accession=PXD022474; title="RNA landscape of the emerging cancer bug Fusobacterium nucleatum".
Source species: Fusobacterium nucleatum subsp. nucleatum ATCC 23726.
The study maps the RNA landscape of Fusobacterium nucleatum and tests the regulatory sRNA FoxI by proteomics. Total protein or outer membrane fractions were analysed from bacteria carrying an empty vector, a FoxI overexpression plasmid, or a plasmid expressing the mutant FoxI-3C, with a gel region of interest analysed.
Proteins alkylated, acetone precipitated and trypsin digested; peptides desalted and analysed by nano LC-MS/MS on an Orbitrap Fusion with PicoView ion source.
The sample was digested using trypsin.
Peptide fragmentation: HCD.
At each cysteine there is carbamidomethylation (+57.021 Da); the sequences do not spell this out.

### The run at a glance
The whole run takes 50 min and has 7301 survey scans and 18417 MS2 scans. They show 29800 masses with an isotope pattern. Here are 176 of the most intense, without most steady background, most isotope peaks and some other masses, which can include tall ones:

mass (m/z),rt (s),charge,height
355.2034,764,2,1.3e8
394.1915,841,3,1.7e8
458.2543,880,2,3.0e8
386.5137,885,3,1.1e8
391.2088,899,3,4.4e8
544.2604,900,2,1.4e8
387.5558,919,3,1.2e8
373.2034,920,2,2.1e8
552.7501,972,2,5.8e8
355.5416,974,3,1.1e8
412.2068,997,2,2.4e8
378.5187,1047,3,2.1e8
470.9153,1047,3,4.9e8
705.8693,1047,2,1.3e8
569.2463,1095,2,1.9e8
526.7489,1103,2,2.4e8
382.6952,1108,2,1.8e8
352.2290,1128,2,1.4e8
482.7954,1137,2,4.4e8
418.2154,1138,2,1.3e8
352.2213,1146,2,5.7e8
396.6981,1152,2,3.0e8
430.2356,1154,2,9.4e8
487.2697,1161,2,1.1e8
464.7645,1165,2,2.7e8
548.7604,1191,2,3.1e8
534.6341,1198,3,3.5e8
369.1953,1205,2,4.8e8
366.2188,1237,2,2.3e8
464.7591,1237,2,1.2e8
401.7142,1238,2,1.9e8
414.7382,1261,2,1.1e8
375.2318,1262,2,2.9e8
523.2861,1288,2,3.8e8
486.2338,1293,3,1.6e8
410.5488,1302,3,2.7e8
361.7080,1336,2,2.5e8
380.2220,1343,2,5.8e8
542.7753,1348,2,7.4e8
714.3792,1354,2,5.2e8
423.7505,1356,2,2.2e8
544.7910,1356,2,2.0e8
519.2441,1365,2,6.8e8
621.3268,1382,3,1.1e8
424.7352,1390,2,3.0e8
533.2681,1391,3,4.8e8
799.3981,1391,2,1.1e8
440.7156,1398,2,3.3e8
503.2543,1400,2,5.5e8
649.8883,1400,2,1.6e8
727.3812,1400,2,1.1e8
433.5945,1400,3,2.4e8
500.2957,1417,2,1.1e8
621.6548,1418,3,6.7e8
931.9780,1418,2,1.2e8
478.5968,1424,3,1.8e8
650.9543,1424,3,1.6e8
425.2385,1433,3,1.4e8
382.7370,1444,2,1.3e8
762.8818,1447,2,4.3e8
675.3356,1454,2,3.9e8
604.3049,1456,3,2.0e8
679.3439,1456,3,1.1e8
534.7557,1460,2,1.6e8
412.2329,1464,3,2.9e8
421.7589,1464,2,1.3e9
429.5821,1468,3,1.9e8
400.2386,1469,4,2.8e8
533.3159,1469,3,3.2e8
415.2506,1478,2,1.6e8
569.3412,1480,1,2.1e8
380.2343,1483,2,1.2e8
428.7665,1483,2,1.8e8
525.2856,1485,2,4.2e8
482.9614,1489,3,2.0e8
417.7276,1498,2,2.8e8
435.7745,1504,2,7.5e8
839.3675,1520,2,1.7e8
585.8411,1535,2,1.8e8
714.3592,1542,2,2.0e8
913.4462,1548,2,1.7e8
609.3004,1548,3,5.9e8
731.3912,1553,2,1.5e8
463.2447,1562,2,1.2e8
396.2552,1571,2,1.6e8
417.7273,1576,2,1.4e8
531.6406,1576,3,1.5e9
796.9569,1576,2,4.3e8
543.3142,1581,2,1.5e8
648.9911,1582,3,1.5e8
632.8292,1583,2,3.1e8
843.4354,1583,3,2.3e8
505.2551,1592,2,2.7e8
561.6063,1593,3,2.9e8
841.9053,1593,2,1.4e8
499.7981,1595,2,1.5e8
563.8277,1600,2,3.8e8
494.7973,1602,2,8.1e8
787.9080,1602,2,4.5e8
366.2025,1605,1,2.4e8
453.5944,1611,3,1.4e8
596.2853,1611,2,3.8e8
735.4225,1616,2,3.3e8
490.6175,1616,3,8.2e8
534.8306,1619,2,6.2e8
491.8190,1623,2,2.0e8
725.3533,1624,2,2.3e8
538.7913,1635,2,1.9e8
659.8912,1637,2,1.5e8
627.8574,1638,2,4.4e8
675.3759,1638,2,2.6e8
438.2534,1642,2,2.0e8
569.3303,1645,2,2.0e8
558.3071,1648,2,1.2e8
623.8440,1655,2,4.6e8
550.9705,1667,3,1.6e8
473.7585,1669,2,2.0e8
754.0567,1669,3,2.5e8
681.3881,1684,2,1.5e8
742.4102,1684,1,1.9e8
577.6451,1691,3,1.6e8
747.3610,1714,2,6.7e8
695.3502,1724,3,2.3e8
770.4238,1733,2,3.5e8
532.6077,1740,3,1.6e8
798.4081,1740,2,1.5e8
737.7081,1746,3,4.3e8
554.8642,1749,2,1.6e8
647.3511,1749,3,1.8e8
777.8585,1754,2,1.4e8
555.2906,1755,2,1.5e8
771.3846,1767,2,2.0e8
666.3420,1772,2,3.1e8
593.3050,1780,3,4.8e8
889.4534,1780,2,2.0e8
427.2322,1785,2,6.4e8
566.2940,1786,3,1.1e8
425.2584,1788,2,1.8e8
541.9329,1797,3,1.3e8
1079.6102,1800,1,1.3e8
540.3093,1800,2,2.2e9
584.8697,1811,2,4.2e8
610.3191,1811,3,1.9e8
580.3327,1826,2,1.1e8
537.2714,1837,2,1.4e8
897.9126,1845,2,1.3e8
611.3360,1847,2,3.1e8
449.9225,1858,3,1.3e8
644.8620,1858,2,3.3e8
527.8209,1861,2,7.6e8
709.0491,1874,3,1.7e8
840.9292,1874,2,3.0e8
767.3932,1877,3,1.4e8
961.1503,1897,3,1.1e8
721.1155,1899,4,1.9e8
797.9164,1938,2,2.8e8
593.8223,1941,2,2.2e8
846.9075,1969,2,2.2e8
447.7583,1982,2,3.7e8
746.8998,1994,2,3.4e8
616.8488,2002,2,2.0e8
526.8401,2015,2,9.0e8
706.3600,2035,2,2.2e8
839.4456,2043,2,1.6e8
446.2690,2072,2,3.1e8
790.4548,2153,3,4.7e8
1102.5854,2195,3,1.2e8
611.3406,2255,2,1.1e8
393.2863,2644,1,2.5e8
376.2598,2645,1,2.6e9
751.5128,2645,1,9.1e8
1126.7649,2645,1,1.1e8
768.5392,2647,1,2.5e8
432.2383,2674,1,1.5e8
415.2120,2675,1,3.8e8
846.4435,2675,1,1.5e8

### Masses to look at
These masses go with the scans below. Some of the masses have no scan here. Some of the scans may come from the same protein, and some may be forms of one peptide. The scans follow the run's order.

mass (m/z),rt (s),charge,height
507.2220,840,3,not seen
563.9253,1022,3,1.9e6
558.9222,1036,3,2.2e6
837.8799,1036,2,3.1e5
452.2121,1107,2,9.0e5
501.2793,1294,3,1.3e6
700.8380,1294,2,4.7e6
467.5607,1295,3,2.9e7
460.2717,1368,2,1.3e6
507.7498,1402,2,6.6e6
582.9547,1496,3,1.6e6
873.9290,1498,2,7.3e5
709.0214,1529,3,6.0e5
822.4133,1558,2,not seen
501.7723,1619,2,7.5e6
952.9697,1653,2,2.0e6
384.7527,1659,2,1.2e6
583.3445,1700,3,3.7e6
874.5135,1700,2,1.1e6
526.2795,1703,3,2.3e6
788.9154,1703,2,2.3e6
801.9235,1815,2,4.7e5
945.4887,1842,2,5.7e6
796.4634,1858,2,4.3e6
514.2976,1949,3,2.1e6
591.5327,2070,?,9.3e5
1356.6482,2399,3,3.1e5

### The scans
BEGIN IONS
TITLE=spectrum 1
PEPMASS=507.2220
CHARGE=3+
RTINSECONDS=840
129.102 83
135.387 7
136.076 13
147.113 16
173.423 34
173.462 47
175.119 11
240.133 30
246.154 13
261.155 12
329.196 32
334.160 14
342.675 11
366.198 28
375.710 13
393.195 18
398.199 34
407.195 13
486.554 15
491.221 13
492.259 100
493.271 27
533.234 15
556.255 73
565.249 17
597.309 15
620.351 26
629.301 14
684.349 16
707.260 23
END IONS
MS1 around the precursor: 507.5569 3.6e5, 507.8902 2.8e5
Match: M[Oxidation]DKNSDEKYM[Oxidation]AR
Reliability: 99%
Could also be: nothing close
Source protein: Riboflavin biosynthesis protein RibD (ribD, D5RAX3)
Labelled peaks: 492.259 -> y4-CH4SO | 556.255 -> y4 | 398.199 -> y6-H2O 2+ | 620.351 -> y5-CH4SO | 707.260 -> b6 | 393.195 -> y3 | 565.249 -> y9 2+ | 684.349 -> y5 | 629.301 -> y10 2+ | 334.160 -> y5-NH3 2+ | 246.154 -> y2 | 136.076 -> imm. Y | 407.195 -> y6 2+ | 342.675 -> y5 2+ | 175.119 -> y1

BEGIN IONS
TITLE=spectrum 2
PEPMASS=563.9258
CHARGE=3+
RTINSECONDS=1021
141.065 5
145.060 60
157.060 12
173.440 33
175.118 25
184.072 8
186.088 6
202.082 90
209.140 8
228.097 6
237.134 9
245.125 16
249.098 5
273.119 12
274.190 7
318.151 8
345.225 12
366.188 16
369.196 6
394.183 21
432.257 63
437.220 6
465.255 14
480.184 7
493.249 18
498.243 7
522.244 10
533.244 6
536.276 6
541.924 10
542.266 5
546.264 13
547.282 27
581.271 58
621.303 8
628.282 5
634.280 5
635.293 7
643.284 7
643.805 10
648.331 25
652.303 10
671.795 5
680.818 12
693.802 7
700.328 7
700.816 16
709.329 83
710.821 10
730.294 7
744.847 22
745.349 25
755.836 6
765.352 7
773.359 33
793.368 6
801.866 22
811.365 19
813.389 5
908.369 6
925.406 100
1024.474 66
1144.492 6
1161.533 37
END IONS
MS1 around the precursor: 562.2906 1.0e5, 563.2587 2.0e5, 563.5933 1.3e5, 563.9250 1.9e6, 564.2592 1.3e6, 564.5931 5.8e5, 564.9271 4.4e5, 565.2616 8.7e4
Match: ASGAGGQHVNM[Dioxidation]TDSAVR
Reliability: 85%
Could also be: nothing close
Source protein: Peptide chain release factor 2 (prfB, A0ABN5J3X0)
Labelled peaks: 925.406 -> y8 | 1024.474 -> y9 | 432.257 -> y4 | 581.271 -> y10 2+ | 1161.533 -> y10 | 547.282 -> y5 | 648.331 -> y6 | 175.118 -> y1 | 811.365 -> y7 | 273.119 -> internal SGAG | 345.225 -> y3 | 693.802 -> y13-NH3 2+ | 274.190 -> y2 | 908.369 -> y8-NH3 | 186.088 -> internal GAG | 141.065 -> b2-H2O

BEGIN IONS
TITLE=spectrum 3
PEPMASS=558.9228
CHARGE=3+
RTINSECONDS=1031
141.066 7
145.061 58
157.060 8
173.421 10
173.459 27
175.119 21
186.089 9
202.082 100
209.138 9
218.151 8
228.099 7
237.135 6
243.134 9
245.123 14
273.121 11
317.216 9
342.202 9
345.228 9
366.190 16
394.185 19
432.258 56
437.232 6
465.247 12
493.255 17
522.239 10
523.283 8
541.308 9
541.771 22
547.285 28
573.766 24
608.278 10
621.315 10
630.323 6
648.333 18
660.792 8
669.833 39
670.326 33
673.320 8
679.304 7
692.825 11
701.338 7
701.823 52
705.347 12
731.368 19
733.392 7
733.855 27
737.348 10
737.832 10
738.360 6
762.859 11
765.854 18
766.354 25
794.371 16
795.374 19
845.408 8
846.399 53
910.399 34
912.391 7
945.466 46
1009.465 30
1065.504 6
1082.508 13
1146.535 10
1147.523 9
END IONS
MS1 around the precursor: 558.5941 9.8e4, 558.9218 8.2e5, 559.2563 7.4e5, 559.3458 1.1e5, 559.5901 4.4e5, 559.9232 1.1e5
Relative to scan 2, the neutral mass is about 15.01 Da lighter. Recurring here: scan 2's y1, y3, y4, y5 and y6. Moved by the same mass, divided by the ion's charge: that scan's y8 to 910.399, y9 to 1009.465, y10 to 1146.535, y10 2+ to 573.766.
Match: ASGAGGQHVN[Deamidated]M[Oxidation]TDSAVR
Reliability: 98%
Could also be: nothing close
Source protein: Peptide chain release factor 2 (prfB, A0ABN5J3X0)
Labelled peaks: 432.258 -> y4 | 846.399 -> y8-CH4SO | 945.466 -> y9-CH4SO | 910.399 -> y8 | 1009.465 -> y9 | 547.285 -> y5 | 573.766 -> y10 2+ | 541.771 -> y10-CH4SO 2+ | 175.119 -> y1 | 795.374 -> y7 | 731.368 -> y7-CH4SO | 648.333 -> y6 | 273.121 -> internal SGAG | 1146.535 -> y10 | 186.089 -> internal GAG | 345.228 -> y3 | 141.066 -> b2-H2O | 630.323 -> y6-H2O

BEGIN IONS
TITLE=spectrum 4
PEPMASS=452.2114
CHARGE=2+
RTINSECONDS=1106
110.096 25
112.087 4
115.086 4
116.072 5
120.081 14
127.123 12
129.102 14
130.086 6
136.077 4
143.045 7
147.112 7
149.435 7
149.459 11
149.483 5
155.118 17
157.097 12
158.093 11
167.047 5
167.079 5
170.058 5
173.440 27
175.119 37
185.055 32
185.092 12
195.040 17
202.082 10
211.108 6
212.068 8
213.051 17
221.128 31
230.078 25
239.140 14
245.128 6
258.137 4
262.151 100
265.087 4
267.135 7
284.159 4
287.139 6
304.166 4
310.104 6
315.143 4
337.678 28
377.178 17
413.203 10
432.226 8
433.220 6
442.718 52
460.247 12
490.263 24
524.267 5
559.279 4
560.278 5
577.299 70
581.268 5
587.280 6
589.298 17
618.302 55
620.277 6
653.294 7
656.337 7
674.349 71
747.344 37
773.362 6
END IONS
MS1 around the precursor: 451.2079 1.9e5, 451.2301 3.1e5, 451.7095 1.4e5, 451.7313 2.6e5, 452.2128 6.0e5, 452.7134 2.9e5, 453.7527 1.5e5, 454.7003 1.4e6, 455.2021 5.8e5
Match: DNPSLDSR
Reliability: 99%
Could also be: nothing close
Source protein: Riboflavin biosynthesis protein RibD (ribD, D5RAX3)
Labelled peaks: 262.151 -> y2 | 674.349 -> y6 | 577.299 -> y5 | 175.119 -> y1 | 337.678 -> y6 2+ | 230.078 -> b2 | 490.263 -> y4 | 377.178 -> y3 | 213.051 -> b2-NH3 | 157.097 -> internal PS-CO | 185.092 -> internal PS | 158.093 -> y1-NH3 | 202.082 -> a2 | 413.203 -> internal PSLD | 212.068 -> b2-H2O | 656.337 -> y6-H2O | 245.128 -> y2-NH3 | 310.104 -> b3-NH3 | 112.087 -> imm. R-NH3 | 559.279 -> y5-H2O

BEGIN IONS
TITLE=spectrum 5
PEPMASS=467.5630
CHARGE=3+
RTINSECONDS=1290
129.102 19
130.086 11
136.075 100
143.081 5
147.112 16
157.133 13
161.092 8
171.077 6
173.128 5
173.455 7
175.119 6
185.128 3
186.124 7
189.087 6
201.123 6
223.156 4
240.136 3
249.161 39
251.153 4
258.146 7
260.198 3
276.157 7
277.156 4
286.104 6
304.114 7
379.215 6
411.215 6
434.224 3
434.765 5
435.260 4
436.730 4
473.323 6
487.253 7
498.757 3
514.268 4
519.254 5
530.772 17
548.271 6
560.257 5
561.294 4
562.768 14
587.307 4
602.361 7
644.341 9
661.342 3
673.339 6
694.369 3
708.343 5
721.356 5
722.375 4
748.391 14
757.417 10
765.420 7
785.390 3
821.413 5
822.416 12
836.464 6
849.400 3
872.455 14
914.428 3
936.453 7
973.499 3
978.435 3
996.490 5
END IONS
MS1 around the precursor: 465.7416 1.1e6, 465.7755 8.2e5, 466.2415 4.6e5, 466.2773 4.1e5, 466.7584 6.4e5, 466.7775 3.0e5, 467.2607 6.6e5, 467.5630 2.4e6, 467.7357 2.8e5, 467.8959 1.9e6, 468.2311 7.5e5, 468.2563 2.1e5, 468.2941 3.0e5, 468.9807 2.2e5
Match: YLSTDLM[Oxidation]REEK
Reliability: 99%
Could also be: nothing close
Source protein: Pyridoxal-phosphate dependent protein (srpG2, D5RAF5)
Labelled peaks: 136.075 -> imm. Y | 249.161 -> a2 | 129.102 -> y1-H2O | 530.772 -> y9-CH4SO 2+ | 147.112 -> y1 | 872.455 -> y7-CH4SO | 562.768 -> y9 2+ | 130.086 -> y1-NH3 | 644.341 -> y5-CH4SO | 161.092 -> internal ST-CO | 276.157 -> y2 | 258.146 -> y2-H2O | 304.114 -> internal STD | 487.253 -> y8-CH4SO 2+ | 936.453 -> y7 | 189.087 -> internal ST | 286.104 -> internal STD-H2O | 201.123 -> internal LS | 411.215 -> y6 2+ | 171.077 -> internal ST-H2O | 379.215 -> y6-CH4SO 2+ | 821.413 -> y6 | 519.254 -> y8 2+ | 996.490 -> b8 | 708.343 -> y5 | 173.128 -> internal LS-CO | 277.156 -> b2 | 561.294 -> y4 | 973.499 -> y8-CH4SO

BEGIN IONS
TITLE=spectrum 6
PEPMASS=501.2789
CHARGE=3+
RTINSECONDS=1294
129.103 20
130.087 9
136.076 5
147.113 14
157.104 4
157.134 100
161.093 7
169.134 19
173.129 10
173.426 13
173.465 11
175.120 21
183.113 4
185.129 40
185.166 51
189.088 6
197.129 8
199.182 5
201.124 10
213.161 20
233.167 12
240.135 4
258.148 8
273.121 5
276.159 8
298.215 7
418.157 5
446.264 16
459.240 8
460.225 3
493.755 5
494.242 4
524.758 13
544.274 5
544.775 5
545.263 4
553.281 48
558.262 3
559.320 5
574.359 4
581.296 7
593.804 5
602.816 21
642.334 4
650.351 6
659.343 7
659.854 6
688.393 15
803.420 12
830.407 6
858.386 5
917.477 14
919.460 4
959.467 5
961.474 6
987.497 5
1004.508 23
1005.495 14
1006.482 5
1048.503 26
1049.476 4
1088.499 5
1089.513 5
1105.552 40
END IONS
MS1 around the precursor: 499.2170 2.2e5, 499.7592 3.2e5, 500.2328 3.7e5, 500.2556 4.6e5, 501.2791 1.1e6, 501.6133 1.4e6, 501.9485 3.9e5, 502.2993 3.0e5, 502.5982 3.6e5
Match: AIIVTSNDNKGLEK
Reliability: 99%
Could also be: nothing close
Source protein: Riboflavin biosynthesis protein RibD (ribD, D5RAX3)
Labelled peaks: 157.134 -> a2 | 185.166 -> internal IV-CO | 553.281 -> y10 2+ | 1105.552 -> y10 | 185.129 -> b2 | 1004.508 -> y9 | 602.816 -> y11 2+ | 213.161 -> internal IV | 129.103 -> y1-H2O | 446.264 -> y4 | 688.393 -> y6 | 147.113 -> y1 | 917.477 -> y8 | 803.420 -> y7 | 201.124 -> internal VT | 173.129 -> internal VT-CO | 130.087 -> y1-NH3 | 459.240 -> y8 2+ | 258.148 -> y2-H2O | 276.159 -> y2 | 161.093 -> internal TS-CO | 298.215 -> b3 | 189.088 -> internal TS | 650.351 -> y12-H2O 2+ | 544.775 -> y10-NH3 2+ | 544.274 -> y10-H2O 2+ | 987.497 -> y9-NH3 | 593.804 -> y11-H2O 2+ | 418.157 -> internal TSND | 493.755 -> y9-H2O 2+ | 574.359 -> y5 | 494.242 -> y9-NH3 2+ | 183.113 -> internal VT-H2O

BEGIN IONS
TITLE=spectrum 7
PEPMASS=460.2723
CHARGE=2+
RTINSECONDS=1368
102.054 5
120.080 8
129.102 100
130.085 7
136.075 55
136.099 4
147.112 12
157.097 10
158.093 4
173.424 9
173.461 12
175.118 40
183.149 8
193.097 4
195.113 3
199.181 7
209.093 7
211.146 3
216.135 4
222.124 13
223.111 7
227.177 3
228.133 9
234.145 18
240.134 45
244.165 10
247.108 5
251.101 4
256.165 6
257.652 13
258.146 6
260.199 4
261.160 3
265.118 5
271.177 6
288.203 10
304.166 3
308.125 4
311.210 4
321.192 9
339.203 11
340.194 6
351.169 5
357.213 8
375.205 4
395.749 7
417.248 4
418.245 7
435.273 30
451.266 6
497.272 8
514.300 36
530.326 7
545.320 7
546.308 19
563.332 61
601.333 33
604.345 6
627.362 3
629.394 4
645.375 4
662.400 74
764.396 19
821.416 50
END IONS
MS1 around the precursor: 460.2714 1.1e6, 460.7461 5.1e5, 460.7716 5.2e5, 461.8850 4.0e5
Match: EKVQFLR
Reliability: 99%
Could also be: nothing close
Source protein: Riboflavin biosynthesis protein RibD (ribD, D5RAX3)
Labelled peaks: 662.400 -> y5 | 563.332 -> y4 | 240.134 -> b2-H2O | 175.118 -> y1 | 435.273 -> y3 | 546.308 -> y4-NH3 | 339.203 -> b3-H2O | 288.203 -> y2 | 357.213 -> b3 | 120.080 -> imm. F | 395.749 -> y6 2+ | 545.320 -> y4-H2O | 418.245 -> y3-NH3 | 258.146 -> b2 | 451.266 -> precursor-H2O 2+ | 271.177 -> y2-NH3 | 102.054 -> a1 | 158.093 -> y1-NH3 | 375.205 -> internal VQF | 645.375 -> y5-NH3

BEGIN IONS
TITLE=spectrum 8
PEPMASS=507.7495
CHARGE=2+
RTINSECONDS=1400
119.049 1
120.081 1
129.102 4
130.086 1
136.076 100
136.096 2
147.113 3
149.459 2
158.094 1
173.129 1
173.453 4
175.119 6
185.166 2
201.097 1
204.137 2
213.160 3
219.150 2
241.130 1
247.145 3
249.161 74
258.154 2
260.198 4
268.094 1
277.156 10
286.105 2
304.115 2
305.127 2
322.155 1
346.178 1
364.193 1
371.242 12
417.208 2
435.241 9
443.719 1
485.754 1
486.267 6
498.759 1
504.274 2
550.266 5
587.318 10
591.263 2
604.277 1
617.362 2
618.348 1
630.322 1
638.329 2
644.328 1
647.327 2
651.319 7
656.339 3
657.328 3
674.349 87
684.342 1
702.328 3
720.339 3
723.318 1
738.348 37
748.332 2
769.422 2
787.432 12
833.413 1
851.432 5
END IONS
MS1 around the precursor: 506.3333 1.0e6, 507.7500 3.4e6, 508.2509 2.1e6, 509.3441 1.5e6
Compared with scan 5, this peptide measures about 386.18 Da lighter. Recurring here: that scan's b2. Moved by the same mass: scan 5's y5 to 322.155 (y2 here), y6 to 435.241 (y3 here), y7 to 550.266 (y4 here).
Match: YLSTDLM[Oxidation]R
Reliability: 99%
Could also be: nothing close
Source protein: Pyridoxal-phosphate dependent protein (srpG2, D5RAF5)
Labelled peaks: 136.076 -> imm. Y | 674.349 -> y6-CH4SO | 249.161 -> a2 | 738.348 -> y6 | 371.242 -> y3-CH4SO | 787.432 -> y7-CH4SO | 277.156 -> b2 | 587.318 -> y5-CH4SO | 435.241 -> y3 | 651.319 -> y5 | 175.119 -> y1 | 486.267 -> y4-CH4SO | 851.432 -> y7 | 550.266 -> y4 | 720.339 -> y6-H2O | 286.105 -> internal STD-H2O | 304.115 -> internal STD | 417.208 -> y7-H2O 2+ | 305.127 -> y2-NH3 | 833.413 -> y7-H2O | 322.155 -> y2 | 364.193 -> b3 | 158.094 -> y1-NH3 | 346.178 -> b3-H2O

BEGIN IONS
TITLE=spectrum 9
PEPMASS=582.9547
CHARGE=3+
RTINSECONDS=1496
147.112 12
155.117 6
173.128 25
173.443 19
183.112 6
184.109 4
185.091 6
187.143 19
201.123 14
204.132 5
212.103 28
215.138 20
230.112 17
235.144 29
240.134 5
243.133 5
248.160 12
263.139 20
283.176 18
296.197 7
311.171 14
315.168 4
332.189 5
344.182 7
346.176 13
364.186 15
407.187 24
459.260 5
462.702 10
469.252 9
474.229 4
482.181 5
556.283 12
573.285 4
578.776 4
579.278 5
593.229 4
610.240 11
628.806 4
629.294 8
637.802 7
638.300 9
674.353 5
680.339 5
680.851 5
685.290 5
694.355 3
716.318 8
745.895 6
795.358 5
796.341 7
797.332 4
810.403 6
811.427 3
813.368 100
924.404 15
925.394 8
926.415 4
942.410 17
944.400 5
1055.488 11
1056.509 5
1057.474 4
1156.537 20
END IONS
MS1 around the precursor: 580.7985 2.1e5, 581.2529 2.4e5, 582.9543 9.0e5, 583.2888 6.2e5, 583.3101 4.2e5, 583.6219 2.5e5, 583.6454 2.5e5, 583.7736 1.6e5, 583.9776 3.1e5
Match: GATVYVTLEPCSHQGK
Reliability: 99%
Could also be: nothing close
Source protein: Riboflavin biosynthesis protein RibD (ribD, D5RAX3)
Labelled peaks: 813.368 -> y7 | 235.144 -> internal VY-CO | 212.103 -> b3-H2O | 173.128 -> internal TV-CO | 407.187 -> y7 2+ | 263.139 -> internal VY | 215.138 -> internal TL | 1156.537 -> y10 | 187.143 -> internal TL-CO | 230.112 -> b3 | 942.410 -> y8 | 364.186 -> internal TVY | 924.404 -> y8-H2O | 311.171 -> b4-H2O | 201.123 -> internal TV | 346.176 -> internal TVY-H2O | 147.112 -> y1 | 556.283 -> y5 | 1055.488 -> y9 | 610.240 -> internal PCSHQ | 462.702 -> y8-H2O 2+ | 469.252 -> y4 | 925.394 -> y8-NH3 | 716.318 -> y6 | 796.341 -> y7-NH3 | 344.182 -> internal TLE | 183.112 -> internal TV-H2O | 332.189 -> y3 | 579.278 -> y10 2+ 13C | 204.132 -> y2 | 482.181 -> internal PCSH | 243.133 -> internal LE | 674.353 -> b7-H2O | 795.358 -> y7-H2O | 578.776 -> y10 2+ | 474.229 -> b5-H2O | 315.168 -> y3-NH3

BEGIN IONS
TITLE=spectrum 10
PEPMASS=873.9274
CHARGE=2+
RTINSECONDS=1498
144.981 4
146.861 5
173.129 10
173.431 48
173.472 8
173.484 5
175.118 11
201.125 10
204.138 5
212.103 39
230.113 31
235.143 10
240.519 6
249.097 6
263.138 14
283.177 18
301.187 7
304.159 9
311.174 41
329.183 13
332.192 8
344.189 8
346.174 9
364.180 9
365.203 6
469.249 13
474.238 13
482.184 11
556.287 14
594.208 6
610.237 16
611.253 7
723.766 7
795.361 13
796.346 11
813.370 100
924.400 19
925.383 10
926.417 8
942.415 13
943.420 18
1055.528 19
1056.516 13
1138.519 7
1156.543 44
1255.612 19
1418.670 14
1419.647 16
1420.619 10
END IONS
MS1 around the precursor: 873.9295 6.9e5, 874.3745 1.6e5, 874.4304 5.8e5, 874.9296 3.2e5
The same neutral mass as scan 9, in a different charge state and at about the same time. The peaks in common include scan 9's b3, y2, y3, y4, y5, y7, y8 and y10.
Match: GATVYVTLEPCSHQGK
Reliability: 99%
Could also be: nothing close
Source protein: Riboflavin biosynthesis protein RibD (ribD, D5RAX3)
Labelled peaks: 813.370 -> y7 | 1156.543 -> y10 | 311.174 -> b4-H2O | 212.103 -> b3-H2O | 230.113 -> b3 | 1255.612 -> y11 | 924.400 -> y8-H2O | 610.237 -> internal PCSHQ | 263.138 -> internal VY | 556.287 -> y5 | 1418.670 -> y12 | 469.249 -> y4 | 329.183 -> b4 | 942.415 -> y8 | 795.361 -> y7-H2O | 474.238 -> b5-H2O | 796.346 -> y7-NH3 | 482.184 -> internal PCSH | 235.143 -> internal VY-CO | 201.125 -> internal TV | 925.383 -> y8-NH3 | 173.129 -> internal TV-CO | 332.192 -> y3 | 301.187 -> a4 | 1138.519 -> y10-H2O | 204.138 -> y2

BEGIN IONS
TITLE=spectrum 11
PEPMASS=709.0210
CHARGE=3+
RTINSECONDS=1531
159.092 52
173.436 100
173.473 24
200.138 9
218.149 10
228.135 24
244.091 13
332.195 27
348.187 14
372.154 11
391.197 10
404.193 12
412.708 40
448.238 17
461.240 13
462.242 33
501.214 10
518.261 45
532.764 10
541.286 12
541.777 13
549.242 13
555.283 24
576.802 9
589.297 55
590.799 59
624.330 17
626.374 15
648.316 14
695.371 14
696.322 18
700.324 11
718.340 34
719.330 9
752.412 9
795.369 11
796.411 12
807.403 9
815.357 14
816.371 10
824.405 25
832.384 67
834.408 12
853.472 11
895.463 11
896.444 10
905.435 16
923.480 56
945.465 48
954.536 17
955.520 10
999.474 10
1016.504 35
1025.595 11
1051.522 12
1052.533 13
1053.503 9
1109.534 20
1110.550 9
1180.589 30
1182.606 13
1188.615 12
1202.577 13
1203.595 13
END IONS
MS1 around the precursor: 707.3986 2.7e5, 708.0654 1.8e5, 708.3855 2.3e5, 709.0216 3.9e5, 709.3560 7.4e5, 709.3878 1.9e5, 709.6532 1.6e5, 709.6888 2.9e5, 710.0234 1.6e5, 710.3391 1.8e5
Match: KFGGPHAEVWALNEAGENAK
Reliability: 99%
Could also be: nothing close
Source protein: Riboflavin biosynthesis protein RibD (ribD, D5RAX3)
Labelled peaks: 832.384 -> y8 | 590.799 -> b11 2+ | 923.480 -> b9 | 589.297 -> y6 | 159.092 -> imm. W | 945.465 -> y9 | 518.261 -> y5 | 412.708 -> b8 2+ | 1016.504 -> y10 | 718.340 -> y7 | 462.242 -> b9 2+ | 1180.589 -> b11 | 332.195 -> y3 | 824.405 -> b8 | 555.283 -> b10 2+ | 228.135 -> internal LN | 624.330 -> b6 | 348.187 -> b7 2+ | 815.357 -> y8-NH3 | 695.371 -> b7 | 1202.577 -> y11 | 461.240 -> y4 | 796.411 -> a8 | 404.193 -> b8-NH3 2+ | 700.324 -> y7-H2O | 372.154 -> internal NEAG | 999.474 -> y10-NH3 | 218.149 -> y2 | 200.138 -> y2-H2O

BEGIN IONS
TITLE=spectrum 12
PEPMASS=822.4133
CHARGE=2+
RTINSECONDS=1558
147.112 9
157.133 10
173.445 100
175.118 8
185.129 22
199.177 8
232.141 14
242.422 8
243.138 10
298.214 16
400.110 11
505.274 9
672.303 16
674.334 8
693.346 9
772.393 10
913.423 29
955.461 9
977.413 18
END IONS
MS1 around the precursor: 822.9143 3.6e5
Match: AILAANIGM[Oxidation]TPNNDGR
Reliability: 45%
Could also be: ALLAANLGM[Oxidation]TPNNDGR - 45%
Mass alone cannot separate the I and L versions.
Source protein: Ribosome-recycling factor (frr, Q8R5Z9)
Labelled peaks (best match): 185.129 -> b2 | 977.413 -> y9 | 298.214 -> b3 | 672.303 -> y6 | 232.141 -> y2 | 157.133 -> a2 | 175.118 -> y1

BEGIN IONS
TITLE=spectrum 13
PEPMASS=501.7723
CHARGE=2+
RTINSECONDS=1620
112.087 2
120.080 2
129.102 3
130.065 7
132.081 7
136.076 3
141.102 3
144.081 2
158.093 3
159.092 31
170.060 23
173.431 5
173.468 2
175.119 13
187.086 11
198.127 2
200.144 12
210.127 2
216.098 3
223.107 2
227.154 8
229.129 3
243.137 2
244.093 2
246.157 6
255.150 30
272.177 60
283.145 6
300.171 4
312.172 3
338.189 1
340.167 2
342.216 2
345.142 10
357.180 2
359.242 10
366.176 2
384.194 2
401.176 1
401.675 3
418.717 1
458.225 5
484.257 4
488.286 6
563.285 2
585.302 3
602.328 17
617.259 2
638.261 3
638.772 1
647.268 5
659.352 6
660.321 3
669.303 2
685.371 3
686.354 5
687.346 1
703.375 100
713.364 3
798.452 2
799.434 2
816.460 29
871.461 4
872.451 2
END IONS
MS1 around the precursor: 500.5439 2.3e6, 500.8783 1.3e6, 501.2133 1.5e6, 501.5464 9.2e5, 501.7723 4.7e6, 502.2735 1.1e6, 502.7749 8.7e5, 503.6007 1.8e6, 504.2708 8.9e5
Match: WITNEIAR
Reliability: 99%
Could also be: nothing close
Source protein: Riboflavin biosynthesis protein RibD (ribD, D5RAX3)
Labelled peaks: 703.375 -> y6 | 272.177 -> a2 | 159.092 -> imm. W | 816.460 -> y7 | 602.328 -> y5 | 175.119 -> y1 | 359.242 -> y3 | 345.142 -> internal TNE | 246.157 -> y2 | 488.286 -> y4 | 686.354 -> y6-NH3 | 458.225 -> internal ITNE | 300.171 -> b2 | 585.302 -> y5-NH3 | 229.129 -> y2-NH3 | 216.098 -> internal TN | 158.093 -> y1-NH3 | 685.371 -> y6-H2O | 798.452 -> y7-H2O | 342.216 -> y3-NH3 | 799.434 -> y7-NH3 | 357.180 -> internal NEI | 244.093 -> internal NE | 112.087 -> imm. R-NH3

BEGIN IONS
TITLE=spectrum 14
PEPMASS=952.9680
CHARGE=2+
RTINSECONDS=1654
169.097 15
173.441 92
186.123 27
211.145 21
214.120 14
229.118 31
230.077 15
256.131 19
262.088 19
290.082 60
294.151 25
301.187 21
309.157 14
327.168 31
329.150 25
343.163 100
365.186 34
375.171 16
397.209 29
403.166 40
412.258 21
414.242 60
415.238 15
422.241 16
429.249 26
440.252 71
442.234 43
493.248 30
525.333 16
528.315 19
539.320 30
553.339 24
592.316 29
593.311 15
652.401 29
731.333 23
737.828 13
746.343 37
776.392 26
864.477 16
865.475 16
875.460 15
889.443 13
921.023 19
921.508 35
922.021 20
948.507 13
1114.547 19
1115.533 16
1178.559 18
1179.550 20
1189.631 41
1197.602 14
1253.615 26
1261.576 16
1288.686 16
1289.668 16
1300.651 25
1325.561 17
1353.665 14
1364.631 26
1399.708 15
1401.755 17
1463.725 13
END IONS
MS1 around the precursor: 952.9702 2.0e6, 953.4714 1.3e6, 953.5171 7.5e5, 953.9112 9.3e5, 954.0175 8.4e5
Match: LDNVVSVDDGDAIVM[Oxidation]AQK
Reliability: 90%
Could also be: nothing close
Source protein: Pyridoxal-phosphate dependent protein (srpG2, D5RAF5)
Labelled peaks: 343.163 -> b3 | 442.234 -> b4 | 229.118 -> b2 | 493.248 -> y4 | 592.316 -> y5 | 1364.631 -> y13 | 429.249 -> y4-CH4SO | 1300.651 -> y13-CH4SO | 528.315 -> y5-CH4SO | 1114.547 -> y11-CH4SO | 1178.559 -> y11 | 1399.708 -> y14-CH4SO | 1463.725 -> y14 | 948.507 -> y9

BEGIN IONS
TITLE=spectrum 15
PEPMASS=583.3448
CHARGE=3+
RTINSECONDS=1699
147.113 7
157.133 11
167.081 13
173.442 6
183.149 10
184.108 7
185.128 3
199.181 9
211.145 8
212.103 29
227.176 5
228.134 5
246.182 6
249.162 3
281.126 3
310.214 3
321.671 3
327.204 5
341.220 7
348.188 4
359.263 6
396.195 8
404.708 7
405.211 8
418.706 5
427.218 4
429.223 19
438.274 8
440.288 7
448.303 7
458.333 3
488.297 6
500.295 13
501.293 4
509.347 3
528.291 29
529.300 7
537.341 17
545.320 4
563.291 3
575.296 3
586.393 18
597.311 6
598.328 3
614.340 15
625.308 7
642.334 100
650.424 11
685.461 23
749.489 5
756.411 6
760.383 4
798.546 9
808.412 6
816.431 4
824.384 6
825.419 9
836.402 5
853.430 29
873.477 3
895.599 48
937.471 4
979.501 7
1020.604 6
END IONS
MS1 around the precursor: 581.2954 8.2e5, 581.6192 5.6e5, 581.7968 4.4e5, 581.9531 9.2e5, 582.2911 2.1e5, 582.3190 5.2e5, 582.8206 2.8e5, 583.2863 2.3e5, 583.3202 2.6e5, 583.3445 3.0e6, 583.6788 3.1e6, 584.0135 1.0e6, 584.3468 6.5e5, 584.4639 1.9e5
Match: RGTGGVNPNPLVGAVIVK
Reliability: 99%
Could also be: nothing close
Source protein: Riboflavin biosynthesis protein RibD (ribD, D5RAX3)
Labelled peaks: 642.334 -> b7 | 895.599 -> y9 | 212.103 -> internal NP | 853.430 -> b9 | 528.291 -> b6 | 685.461 -> y7 | 429.223 -> b5 | 586.393 -> y6 | 537.341 -> internal PLVGAV | 614.340 -> a7 | 500.295 -> a6 | 183.149 -> internal PL-CO | 798.546 -> y8 | 438.274 -> internal PLVGA | 211.145 -> internal PL | 147.113 -> y1 | 184.108 -> internal NP-CO | 341.220 -> internal LVGA | 625.308 -> b7-NH3 | 448.303 -> y9 2+ | 246.182 -> y2 | 359.263 -> y3 | 228.134 -> internal VGA | 836.402 -> b9-NH3 | 327.204 -> internal VGAV | 418.706 -> b9-NH3 2+ | 427.218 -> b9 2+ | 310.214 -> internal PLV | 458.333 -> y4 | 321.671 -> b7 2+

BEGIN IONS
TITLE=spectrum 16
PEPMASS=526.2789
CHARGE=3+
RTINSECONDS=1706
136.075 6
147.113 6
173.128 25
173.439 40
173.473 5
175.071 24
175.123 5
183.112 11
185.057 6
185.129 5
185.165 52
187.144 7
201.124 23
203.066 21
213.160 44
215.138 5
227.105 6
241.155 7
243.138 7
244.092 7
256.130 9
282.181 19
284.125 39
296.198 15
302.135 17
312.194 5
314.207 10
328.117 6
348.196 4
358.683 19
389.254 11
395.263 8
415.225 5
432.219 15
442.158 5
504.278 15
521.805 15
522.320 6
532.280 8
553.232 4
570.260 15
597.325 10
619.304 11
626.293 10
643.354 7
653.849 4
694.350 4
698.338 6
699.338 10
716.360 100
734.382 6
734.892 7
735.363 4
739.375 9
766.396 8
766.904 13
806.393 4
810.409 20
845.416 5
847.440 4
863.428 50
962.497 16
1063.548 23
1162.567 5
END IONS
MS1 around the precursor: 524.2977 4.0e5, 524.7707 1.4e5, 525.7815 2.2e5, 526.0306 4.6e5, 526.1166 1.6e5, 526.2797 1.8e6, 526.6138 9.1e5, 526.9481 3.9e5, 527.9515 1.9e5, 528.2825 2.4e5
Match: DSVIVTVFPDDNKK
Reliability: 99%
Could also be: nothing close
Source protein: Pyridoxal-phosphate dependent protein (srpG2, D5RAF5)
Labelled peaks: 716.360 -> y6 | 185.165 -> internal VI-CO | 863.428 -> y7 | 213.160 -> internal VI | 284.125 -> b3-H2O | 173.128 -> internal VT-CO | 175.071 -> a2 | 1063.548 -> y9 | 201.124 -> internal VT | 203.066 -> b2 | 358.683 -> y6 2+ | 302.135 -> b3 | 962.497 -> y8 | 296.198 -> internal IVT-H2O | 432.219 -> y7 2+ | 504.278 -> y4 | 619.304 -> y5 | 389.254 -> y3 | 183.112 -> internal VT-H2O | 597.325 -> b6-H2O | 314.207 -> internal IVT | 699.338 -> y6-NH3 | 532.280 -> y9 2+ | 698.338 -> y6-H2O | 185.057 -> b2-H2O | 147.113 -> y1 | 328.117 -> internal PDD | 845.416 -> y7-H2O | 442.158 -> internal PDDN | 415.225 -> b4 | 348.196 -> internal TVF

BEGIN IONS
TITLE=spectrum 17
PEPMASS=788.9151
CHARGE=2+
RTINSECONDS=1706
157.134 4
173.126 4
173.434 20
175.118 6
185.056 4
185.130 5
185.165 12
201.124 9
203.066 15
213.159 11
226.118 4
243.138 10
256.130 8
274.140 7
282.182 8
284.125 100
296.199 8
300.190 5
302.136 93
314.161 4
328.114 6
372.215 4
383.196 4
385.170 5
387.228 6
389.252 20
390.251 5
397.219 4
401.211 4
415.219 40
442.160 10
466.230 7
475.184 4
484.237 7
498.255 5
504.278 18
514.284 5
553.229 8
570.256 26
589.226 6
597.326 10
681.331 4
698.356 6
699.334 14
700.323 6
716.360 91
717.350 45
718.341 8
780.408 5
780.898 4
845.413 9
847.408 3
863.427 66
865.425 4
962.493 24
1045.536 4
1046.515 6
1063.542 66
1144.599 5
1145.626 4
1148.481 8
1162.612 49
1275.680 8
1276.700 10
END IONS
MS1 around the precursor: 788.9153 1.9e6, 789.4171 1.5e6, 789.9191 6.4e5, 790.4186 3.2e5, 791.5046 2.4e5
Same neutral mass as scan 16, in a different charge state and at about the same time. Shared peaks include scan 16's b3, b4, y3, y4, y6, y7, y8 and y9.
Match: DSVIVTVFPDDNKK
Reliability: 99%
Could also be: nothing close
Source protein: Pyridoxal-phosphate dependent protein (srpG2, D5RAF5)
Labelled peaks: 284.125 -> b3-H2O | 302.136 -> b3 | 716.360 -> y6 | 863.427 -> y7 | 1063.542 -> y9 | 1162.612 -> y10 | 415.219 -> b4 | 570.256 -> internal PDDNK | 962.493 -> y8 | 389.252 -> y3 | 504.278 -> y4 | 203.066 -> b2 | 699.334 -> y6-NH3 | 185.165 -> internal VI-CO | 213.159 -> internal VI | 597.326 -> b6-H2O | 442.160 -> internal PDDN | 201.124 -> internal VT | 845.413 -> y7-H2O | 282.182 -> internal SVI-H2O | 1275.680 -> y11 | 274.140 -> a3 | 1046.515 -> y9-NH3 | 328.114 -> internal PDD | 698.356 -> y6-H2O | 300.190 -> internal SVI | 780.408 -> precursor-NH3 2+ | 514.284 -> b5 | 1144.599 -> y10-H2O | 185.056 -> b2-H2O | 1045.536 -> y9-H2O | 475.184 -> internal FPDD

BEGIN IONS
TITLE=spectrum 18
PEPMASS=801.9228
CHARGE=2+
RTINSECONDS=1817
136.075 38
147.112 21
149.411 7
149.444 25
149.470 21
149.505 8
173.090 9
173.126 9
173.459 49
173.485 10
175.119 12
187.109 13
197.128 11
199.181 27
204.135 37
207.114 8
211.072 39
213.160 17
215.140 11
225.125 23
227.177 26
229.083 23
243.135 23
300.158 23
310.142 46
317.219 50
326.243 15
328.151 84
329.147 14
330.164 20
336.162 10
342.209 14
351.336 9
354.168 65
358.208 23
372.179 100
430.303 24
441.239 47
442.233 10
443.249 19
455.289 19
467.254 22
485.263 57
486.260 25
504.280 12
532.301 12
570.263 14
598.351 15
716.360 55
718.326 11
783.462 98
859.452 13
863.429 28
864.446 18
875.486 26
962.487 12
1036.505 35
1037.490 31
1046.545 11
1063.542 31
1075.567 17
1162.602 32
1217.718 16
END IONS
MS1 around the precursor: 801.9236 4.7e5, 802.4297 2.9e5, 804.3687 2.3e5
Against scan 17, this peptide measures about 26.02 Da heavier. Recurring here: scan 17's y4, y6, y7, y8, y9 and y10. Moved by the same mass: that scan's b2 to 229.083, b3 to 328.151, b4 to 441.239.
Match: [Delta:H(2)C(2)]-DSVIVTVFPDDNKK
Reliability: 85%
Could also be: nothing close
Source protein: Pyridoxal-phosphate dependent protein (srpG2, D5RAF5)
Labelled peaks: 328.151 -> b3 | 716.360 -> y6 | 441.239 -> b4 | 310.142 -> b3-H2O | 211.072 -> b2-H2O | 1162.602 -> y10 | 1063.542 -> y9 | 863.429 -> y7 | 300.158 -> a3 | 229.083 -> b2 | 147.112 -> y1 | 962.487 -> y8 | 504.280 -> y4

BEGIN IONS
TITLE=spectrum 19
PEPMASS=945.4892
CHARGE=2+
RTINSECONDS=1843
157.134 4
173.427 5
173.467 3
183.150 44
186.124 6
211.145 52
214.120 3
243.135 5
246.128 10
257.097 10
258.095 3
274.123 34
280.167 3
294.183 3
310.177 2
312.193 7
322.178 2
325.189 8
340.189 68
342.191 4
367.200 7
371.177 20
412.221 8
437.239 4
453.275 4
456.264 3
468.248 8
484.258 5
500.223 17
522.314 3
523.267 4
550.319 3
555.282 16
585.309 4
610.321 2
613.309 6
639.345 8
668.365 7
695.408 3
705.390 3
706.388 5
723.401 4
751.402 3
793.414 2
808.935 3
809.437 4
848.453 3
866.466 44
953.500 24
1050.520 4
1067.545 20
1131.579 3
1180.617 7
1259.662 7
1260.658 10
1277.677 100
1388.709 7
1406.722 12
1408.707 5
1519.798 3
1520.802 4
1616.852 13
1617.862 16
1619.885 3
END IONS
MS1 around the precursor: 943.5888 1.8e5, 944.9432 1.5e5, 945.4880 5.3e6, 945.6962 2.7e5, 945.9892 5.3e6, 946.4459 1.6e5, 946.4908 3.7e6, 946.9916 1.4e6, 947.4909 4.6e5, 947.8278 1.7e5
Match: ICPLEPLNSPTLSTGYK
Reliability: 99%
Could also be: nothing close
Source protein: Pyridoxal-phosphate dependent protein (srpG2, D5RAF5)
Labelled peaks: 1277.677 -> y12 | 340.189 -> internal PLE | 211.145 -> internal PL | 866.466 -> y8 | 183.150 -> internal PL-CO | 274.123 -> b2 | 953.500 -> y9 | 371.177 -> b3 | 1067.545 -> y10 | 500.223 -> internal CPLE | 555.282 -> y5 | 1617.862 -> y15 13C | 1616.852 -> y15 | 1406.722 -> y13 | 1260.658 -> y12-NH3 | 246.128 -> a2 | 639.345 -> y12 2+ | 468.248 -> y4 | 325.189 -> internal PLN | 412.221 -> internal PLNS | 312.193 -> internal PTL | 1259.662 -> y12-H2O | 668.365 -> y6 | 1388.709 -> y13-H2O | 1180.617 -> y11 | 367.200 -> y3 | 613.309 -> b5 | 243.135 -> internal LE | 484.258 -> b4 | 437.239 -> internal PLEP | 453.275 -> internal LEPL | 1050.520 -> y10-NH3 | 585.309 -> a5 | 809.437 -> y15 2+ 13C | 1520.802 -> y14 13C | 848.453 -> y8-H2O | 808.935 -> y15 2+ | 1519.798 -> y14 | 456.264 -> a4 | 751.402 -> y7-H2O | 294.183 -> internal PTL-H2O | 322.178 -> internal PLE-H2O | 610.321 -> internal PLNSPT | 310.177 -> y2

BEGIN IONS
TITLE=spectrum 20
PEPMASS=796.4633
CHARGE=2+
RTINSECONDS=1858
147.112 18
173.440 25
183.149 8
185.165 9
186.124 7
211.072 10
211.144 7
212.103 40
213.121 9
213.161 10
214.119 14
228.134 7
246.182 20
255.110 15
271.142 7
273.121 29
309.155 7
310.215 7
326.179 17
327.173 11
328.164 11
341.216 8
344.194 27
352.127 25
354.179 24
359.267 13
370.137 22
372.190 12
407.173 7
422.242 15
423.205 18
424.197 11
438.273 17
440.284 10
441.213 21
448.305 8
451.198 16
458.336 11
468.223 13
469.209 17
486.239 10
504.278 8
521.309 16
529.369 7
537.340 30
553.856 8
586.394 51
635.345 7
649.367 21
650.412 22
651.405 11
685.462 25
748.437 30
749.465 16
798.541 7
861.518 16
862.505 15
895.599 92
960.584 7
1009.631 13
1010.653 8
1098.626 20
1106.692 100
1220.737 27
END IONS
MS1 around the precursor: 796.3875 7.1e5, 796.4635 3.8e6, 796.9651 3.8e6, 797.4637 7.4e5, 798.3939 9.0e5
Against scan 15, this peptide measures about 156.10 Da lighter. Recurring here: scan 15's y2, y3, y4, y6, y7, y8, y9 and y9 2+. Moved by the same mass: scan 15's b5 to 273.121 (b4 here), b6 to 372.190 (b5 here), b7 to 486.239 (b6 here).
Match: GTGGVNPNPLVGAVIVK
Reliability: 99%
Could also be: nothing close
Source protein: Riboflavin biosynthesis protein RibD (ribD, D5RAX3)
Labelled peaks: 1106.692 -> y11 | 895.599 -> y9 | 586.394 -> y6 | 212.103 -> internal NP | 537.340 -> internal PLVGAV | 273.121 -> b4 | 1220.737 -> y12 | 344.194 -> a5 | 685.462 -> y7 | 354.179 -> b5-H2O | 246.182 -> y2 | 147.112 -> y1 | 469.209 -> b6-NH3 | 438.273 -> internal PLVGA | 521.309 -> internal PNPLV | 422.242 -> internal PNPL | 255.110 -> b4-H2O | 214.119 -> internal VN | 359.267 -> y3 | 1009.631 -> y10 | 468.223 -> b6-H2O | 372.190 -> b5 | 328.164 -> internal GGVN | 458.336 -> y4 | 213.161 -> internal LV | 486.239 -> b6 | 185.165 -> internal LV-CO | 448.305 -> y9 2+ | 183.149 -> internal PL-CO | 553.856 -> y11 2+ | 310.215 -> internal PLV | 529.369 -> y5 | 271.142 -> internal GVN | 211.144 -> internal PL | 186.124 -> internal VN-CO | 798.541 -> y8 | 228.134 -> internal VGA | 309.155 -> internal PNP

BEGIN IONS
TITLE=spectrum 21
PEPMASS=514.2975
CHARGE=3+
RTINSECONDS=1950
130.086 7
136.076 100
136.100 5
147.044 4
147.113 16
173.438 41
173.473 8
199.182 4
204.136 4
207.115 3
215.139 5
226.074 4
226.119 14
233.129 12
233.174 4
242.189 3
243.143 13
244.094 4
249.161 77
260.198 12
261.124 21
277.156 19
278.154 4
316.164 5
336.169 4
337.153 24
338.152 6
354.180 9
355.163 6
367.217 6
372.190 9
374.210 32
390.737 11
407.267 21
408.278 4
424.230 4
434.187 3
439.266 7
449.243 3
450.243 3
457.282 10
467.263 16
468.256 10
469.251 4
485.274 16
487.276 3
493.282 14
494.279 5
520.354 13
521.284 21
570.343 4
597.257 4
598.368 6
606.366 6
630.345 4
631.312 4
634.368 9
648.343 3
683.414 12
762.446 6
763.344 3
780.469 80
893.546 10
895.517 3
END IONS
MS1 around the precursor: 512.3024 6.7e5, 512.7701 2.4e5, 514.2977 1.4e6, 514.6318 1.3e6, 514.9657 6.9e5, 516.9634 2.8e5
Match: YIENKIPYLFLK
Reliability: 99%
Could also be: nothing close
Source protein: Riboflavin biosynthesis protein RibD (ribD, D5RAX3)
Labelled peaks: 136.076 -> imm. Y | 780.469 -> y6 | 249.161 -> a2 | 374.210 -> internal IPY | 261.124 -> internal PY | 407.267 -> y3 | 277.156 -> b2 | 147.113 -> y1 | 485.274 -> internal IENK | 520.354 -> y4 | 260.198 -> y2 | 233.129 -> internal PY-CO | 683.414 -> y5 | 390.737 -> y6 2+ | 893.546 -> y7 | 372.190 -> internal ENK | 354.180 -> internal ENK-H2O | 130.086 -> y1-NH3 | 631.312 -> b5-NH3 | 244.094 -> internal EN | 204.136 -> y3 2+ | 242.189 -> y2-H2O | 648.343 -> b5

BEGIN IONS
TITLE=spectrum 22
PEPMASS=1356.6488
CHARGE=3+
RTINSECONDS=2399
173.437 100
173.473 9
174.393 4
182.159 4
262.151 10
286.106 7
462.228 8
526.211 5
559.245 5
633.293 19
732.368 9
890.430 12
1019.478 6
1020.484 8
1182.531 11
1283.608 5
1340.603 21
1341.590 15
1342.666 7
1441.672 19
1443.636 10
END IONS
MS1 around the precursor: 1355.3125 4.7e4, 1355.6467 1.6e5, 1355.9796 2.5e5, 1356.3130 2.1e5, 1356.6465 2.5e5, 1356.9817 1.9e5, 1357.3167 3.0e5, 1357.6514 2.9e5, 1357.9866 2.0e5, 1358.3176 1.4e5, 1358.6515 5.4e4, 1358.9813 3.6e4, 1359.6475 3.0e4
Match: unknown

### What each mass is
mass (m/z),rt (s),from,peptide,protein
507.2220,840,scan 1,M[Oxidation]DKNSDEKYM[Oxidation]AR,ribD
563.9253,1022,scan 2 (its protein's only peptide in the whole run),ASGAGGQHVNM[Dioxidation]TDSAVR,prfB (rests on one peptide)
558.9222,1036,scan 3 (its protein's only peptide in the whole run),ASGAGGQHVN[Deamidated]M[Oxidation]TDSAVR,prfB (rests on one peptide)
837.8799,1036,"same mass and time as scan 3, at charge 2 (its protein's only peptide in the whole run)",ASGAGGQHVN[Deamidated]M[Oxidation]TDSAVR,prfB (rests on one peptide)
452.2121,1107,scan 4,DNPSLDSR,ribD
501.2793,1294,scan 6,AIIVTSNDNKGLEK,ribD
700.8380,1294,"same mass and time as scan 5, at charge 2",YLSTDLM[Oxidation]REEK,srpG2
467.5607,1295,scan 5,YLSTDLM[Oxidation]REEK,srpG2
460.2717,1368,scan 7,EKVQFLR,ribD
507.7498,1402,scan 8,YLSTDLM[Oxidation]R,srpG2
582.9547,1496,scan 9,GATVYVTLEPCSHQGK,ribD
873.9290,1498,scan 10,GATVYVTLEPCSHQGK,ribD
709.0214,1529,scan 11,KFGGPHAEVWALNEAGENAK,ribD
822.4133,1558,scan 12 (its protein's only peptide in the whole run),AILAANIGM[Oxidation]TPNNDGR (I or L uncertain),frr (rests on one peptide)
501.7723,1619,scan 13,WITNEIAR,ribD
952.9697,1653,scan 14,LDNVVSVDDGDAIVM[Oxidation]AQK,srpG2
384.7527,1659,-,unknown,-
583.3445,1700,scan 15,RGTGGVNPNPLVGAVIVK,ribD
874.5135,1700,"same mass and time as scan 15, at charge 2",RGTGGVNPNPLVGAVIVK,ribD
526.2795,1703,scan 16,DSVIVTVFPDDNKK,srpG2
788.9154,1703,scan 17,DSVIVTVFPDDNKK,srpG2
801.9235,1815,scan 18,[Delta:H(2)C(2)]-DSVIVTVFPDDNKK,srpG2
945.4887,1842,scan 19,ICPLEPLNSPTLSTGYK,srpG2
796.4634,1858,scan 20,GTGGVNPNPLVGAVIVK,ribD
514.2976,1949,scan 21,YIENKIPYLFLK,ribD
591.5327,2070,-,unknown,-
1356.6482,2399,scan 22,unknown,-

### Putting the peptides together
- Scans 1, 4, 6, 7, 9, 10, 11, 13, 15, 20 and 21: 10 peptides of Riboflavin biosynthesis protein RibD (ribD, D5RAX3). These scans cover residues 1-12, 19-36, 48-83, 144-155, 173-187, 203-210 and 248-261 of its 369 residues.
- Scans 5, 8, 14, 16, 17, 18 and 19: 5 peptides of Pyridoxal-phosphate dependent protein (srpG2, D5RAF5). These scans cover residues 205-221, 244-261 and 290-314 of its 336 residues.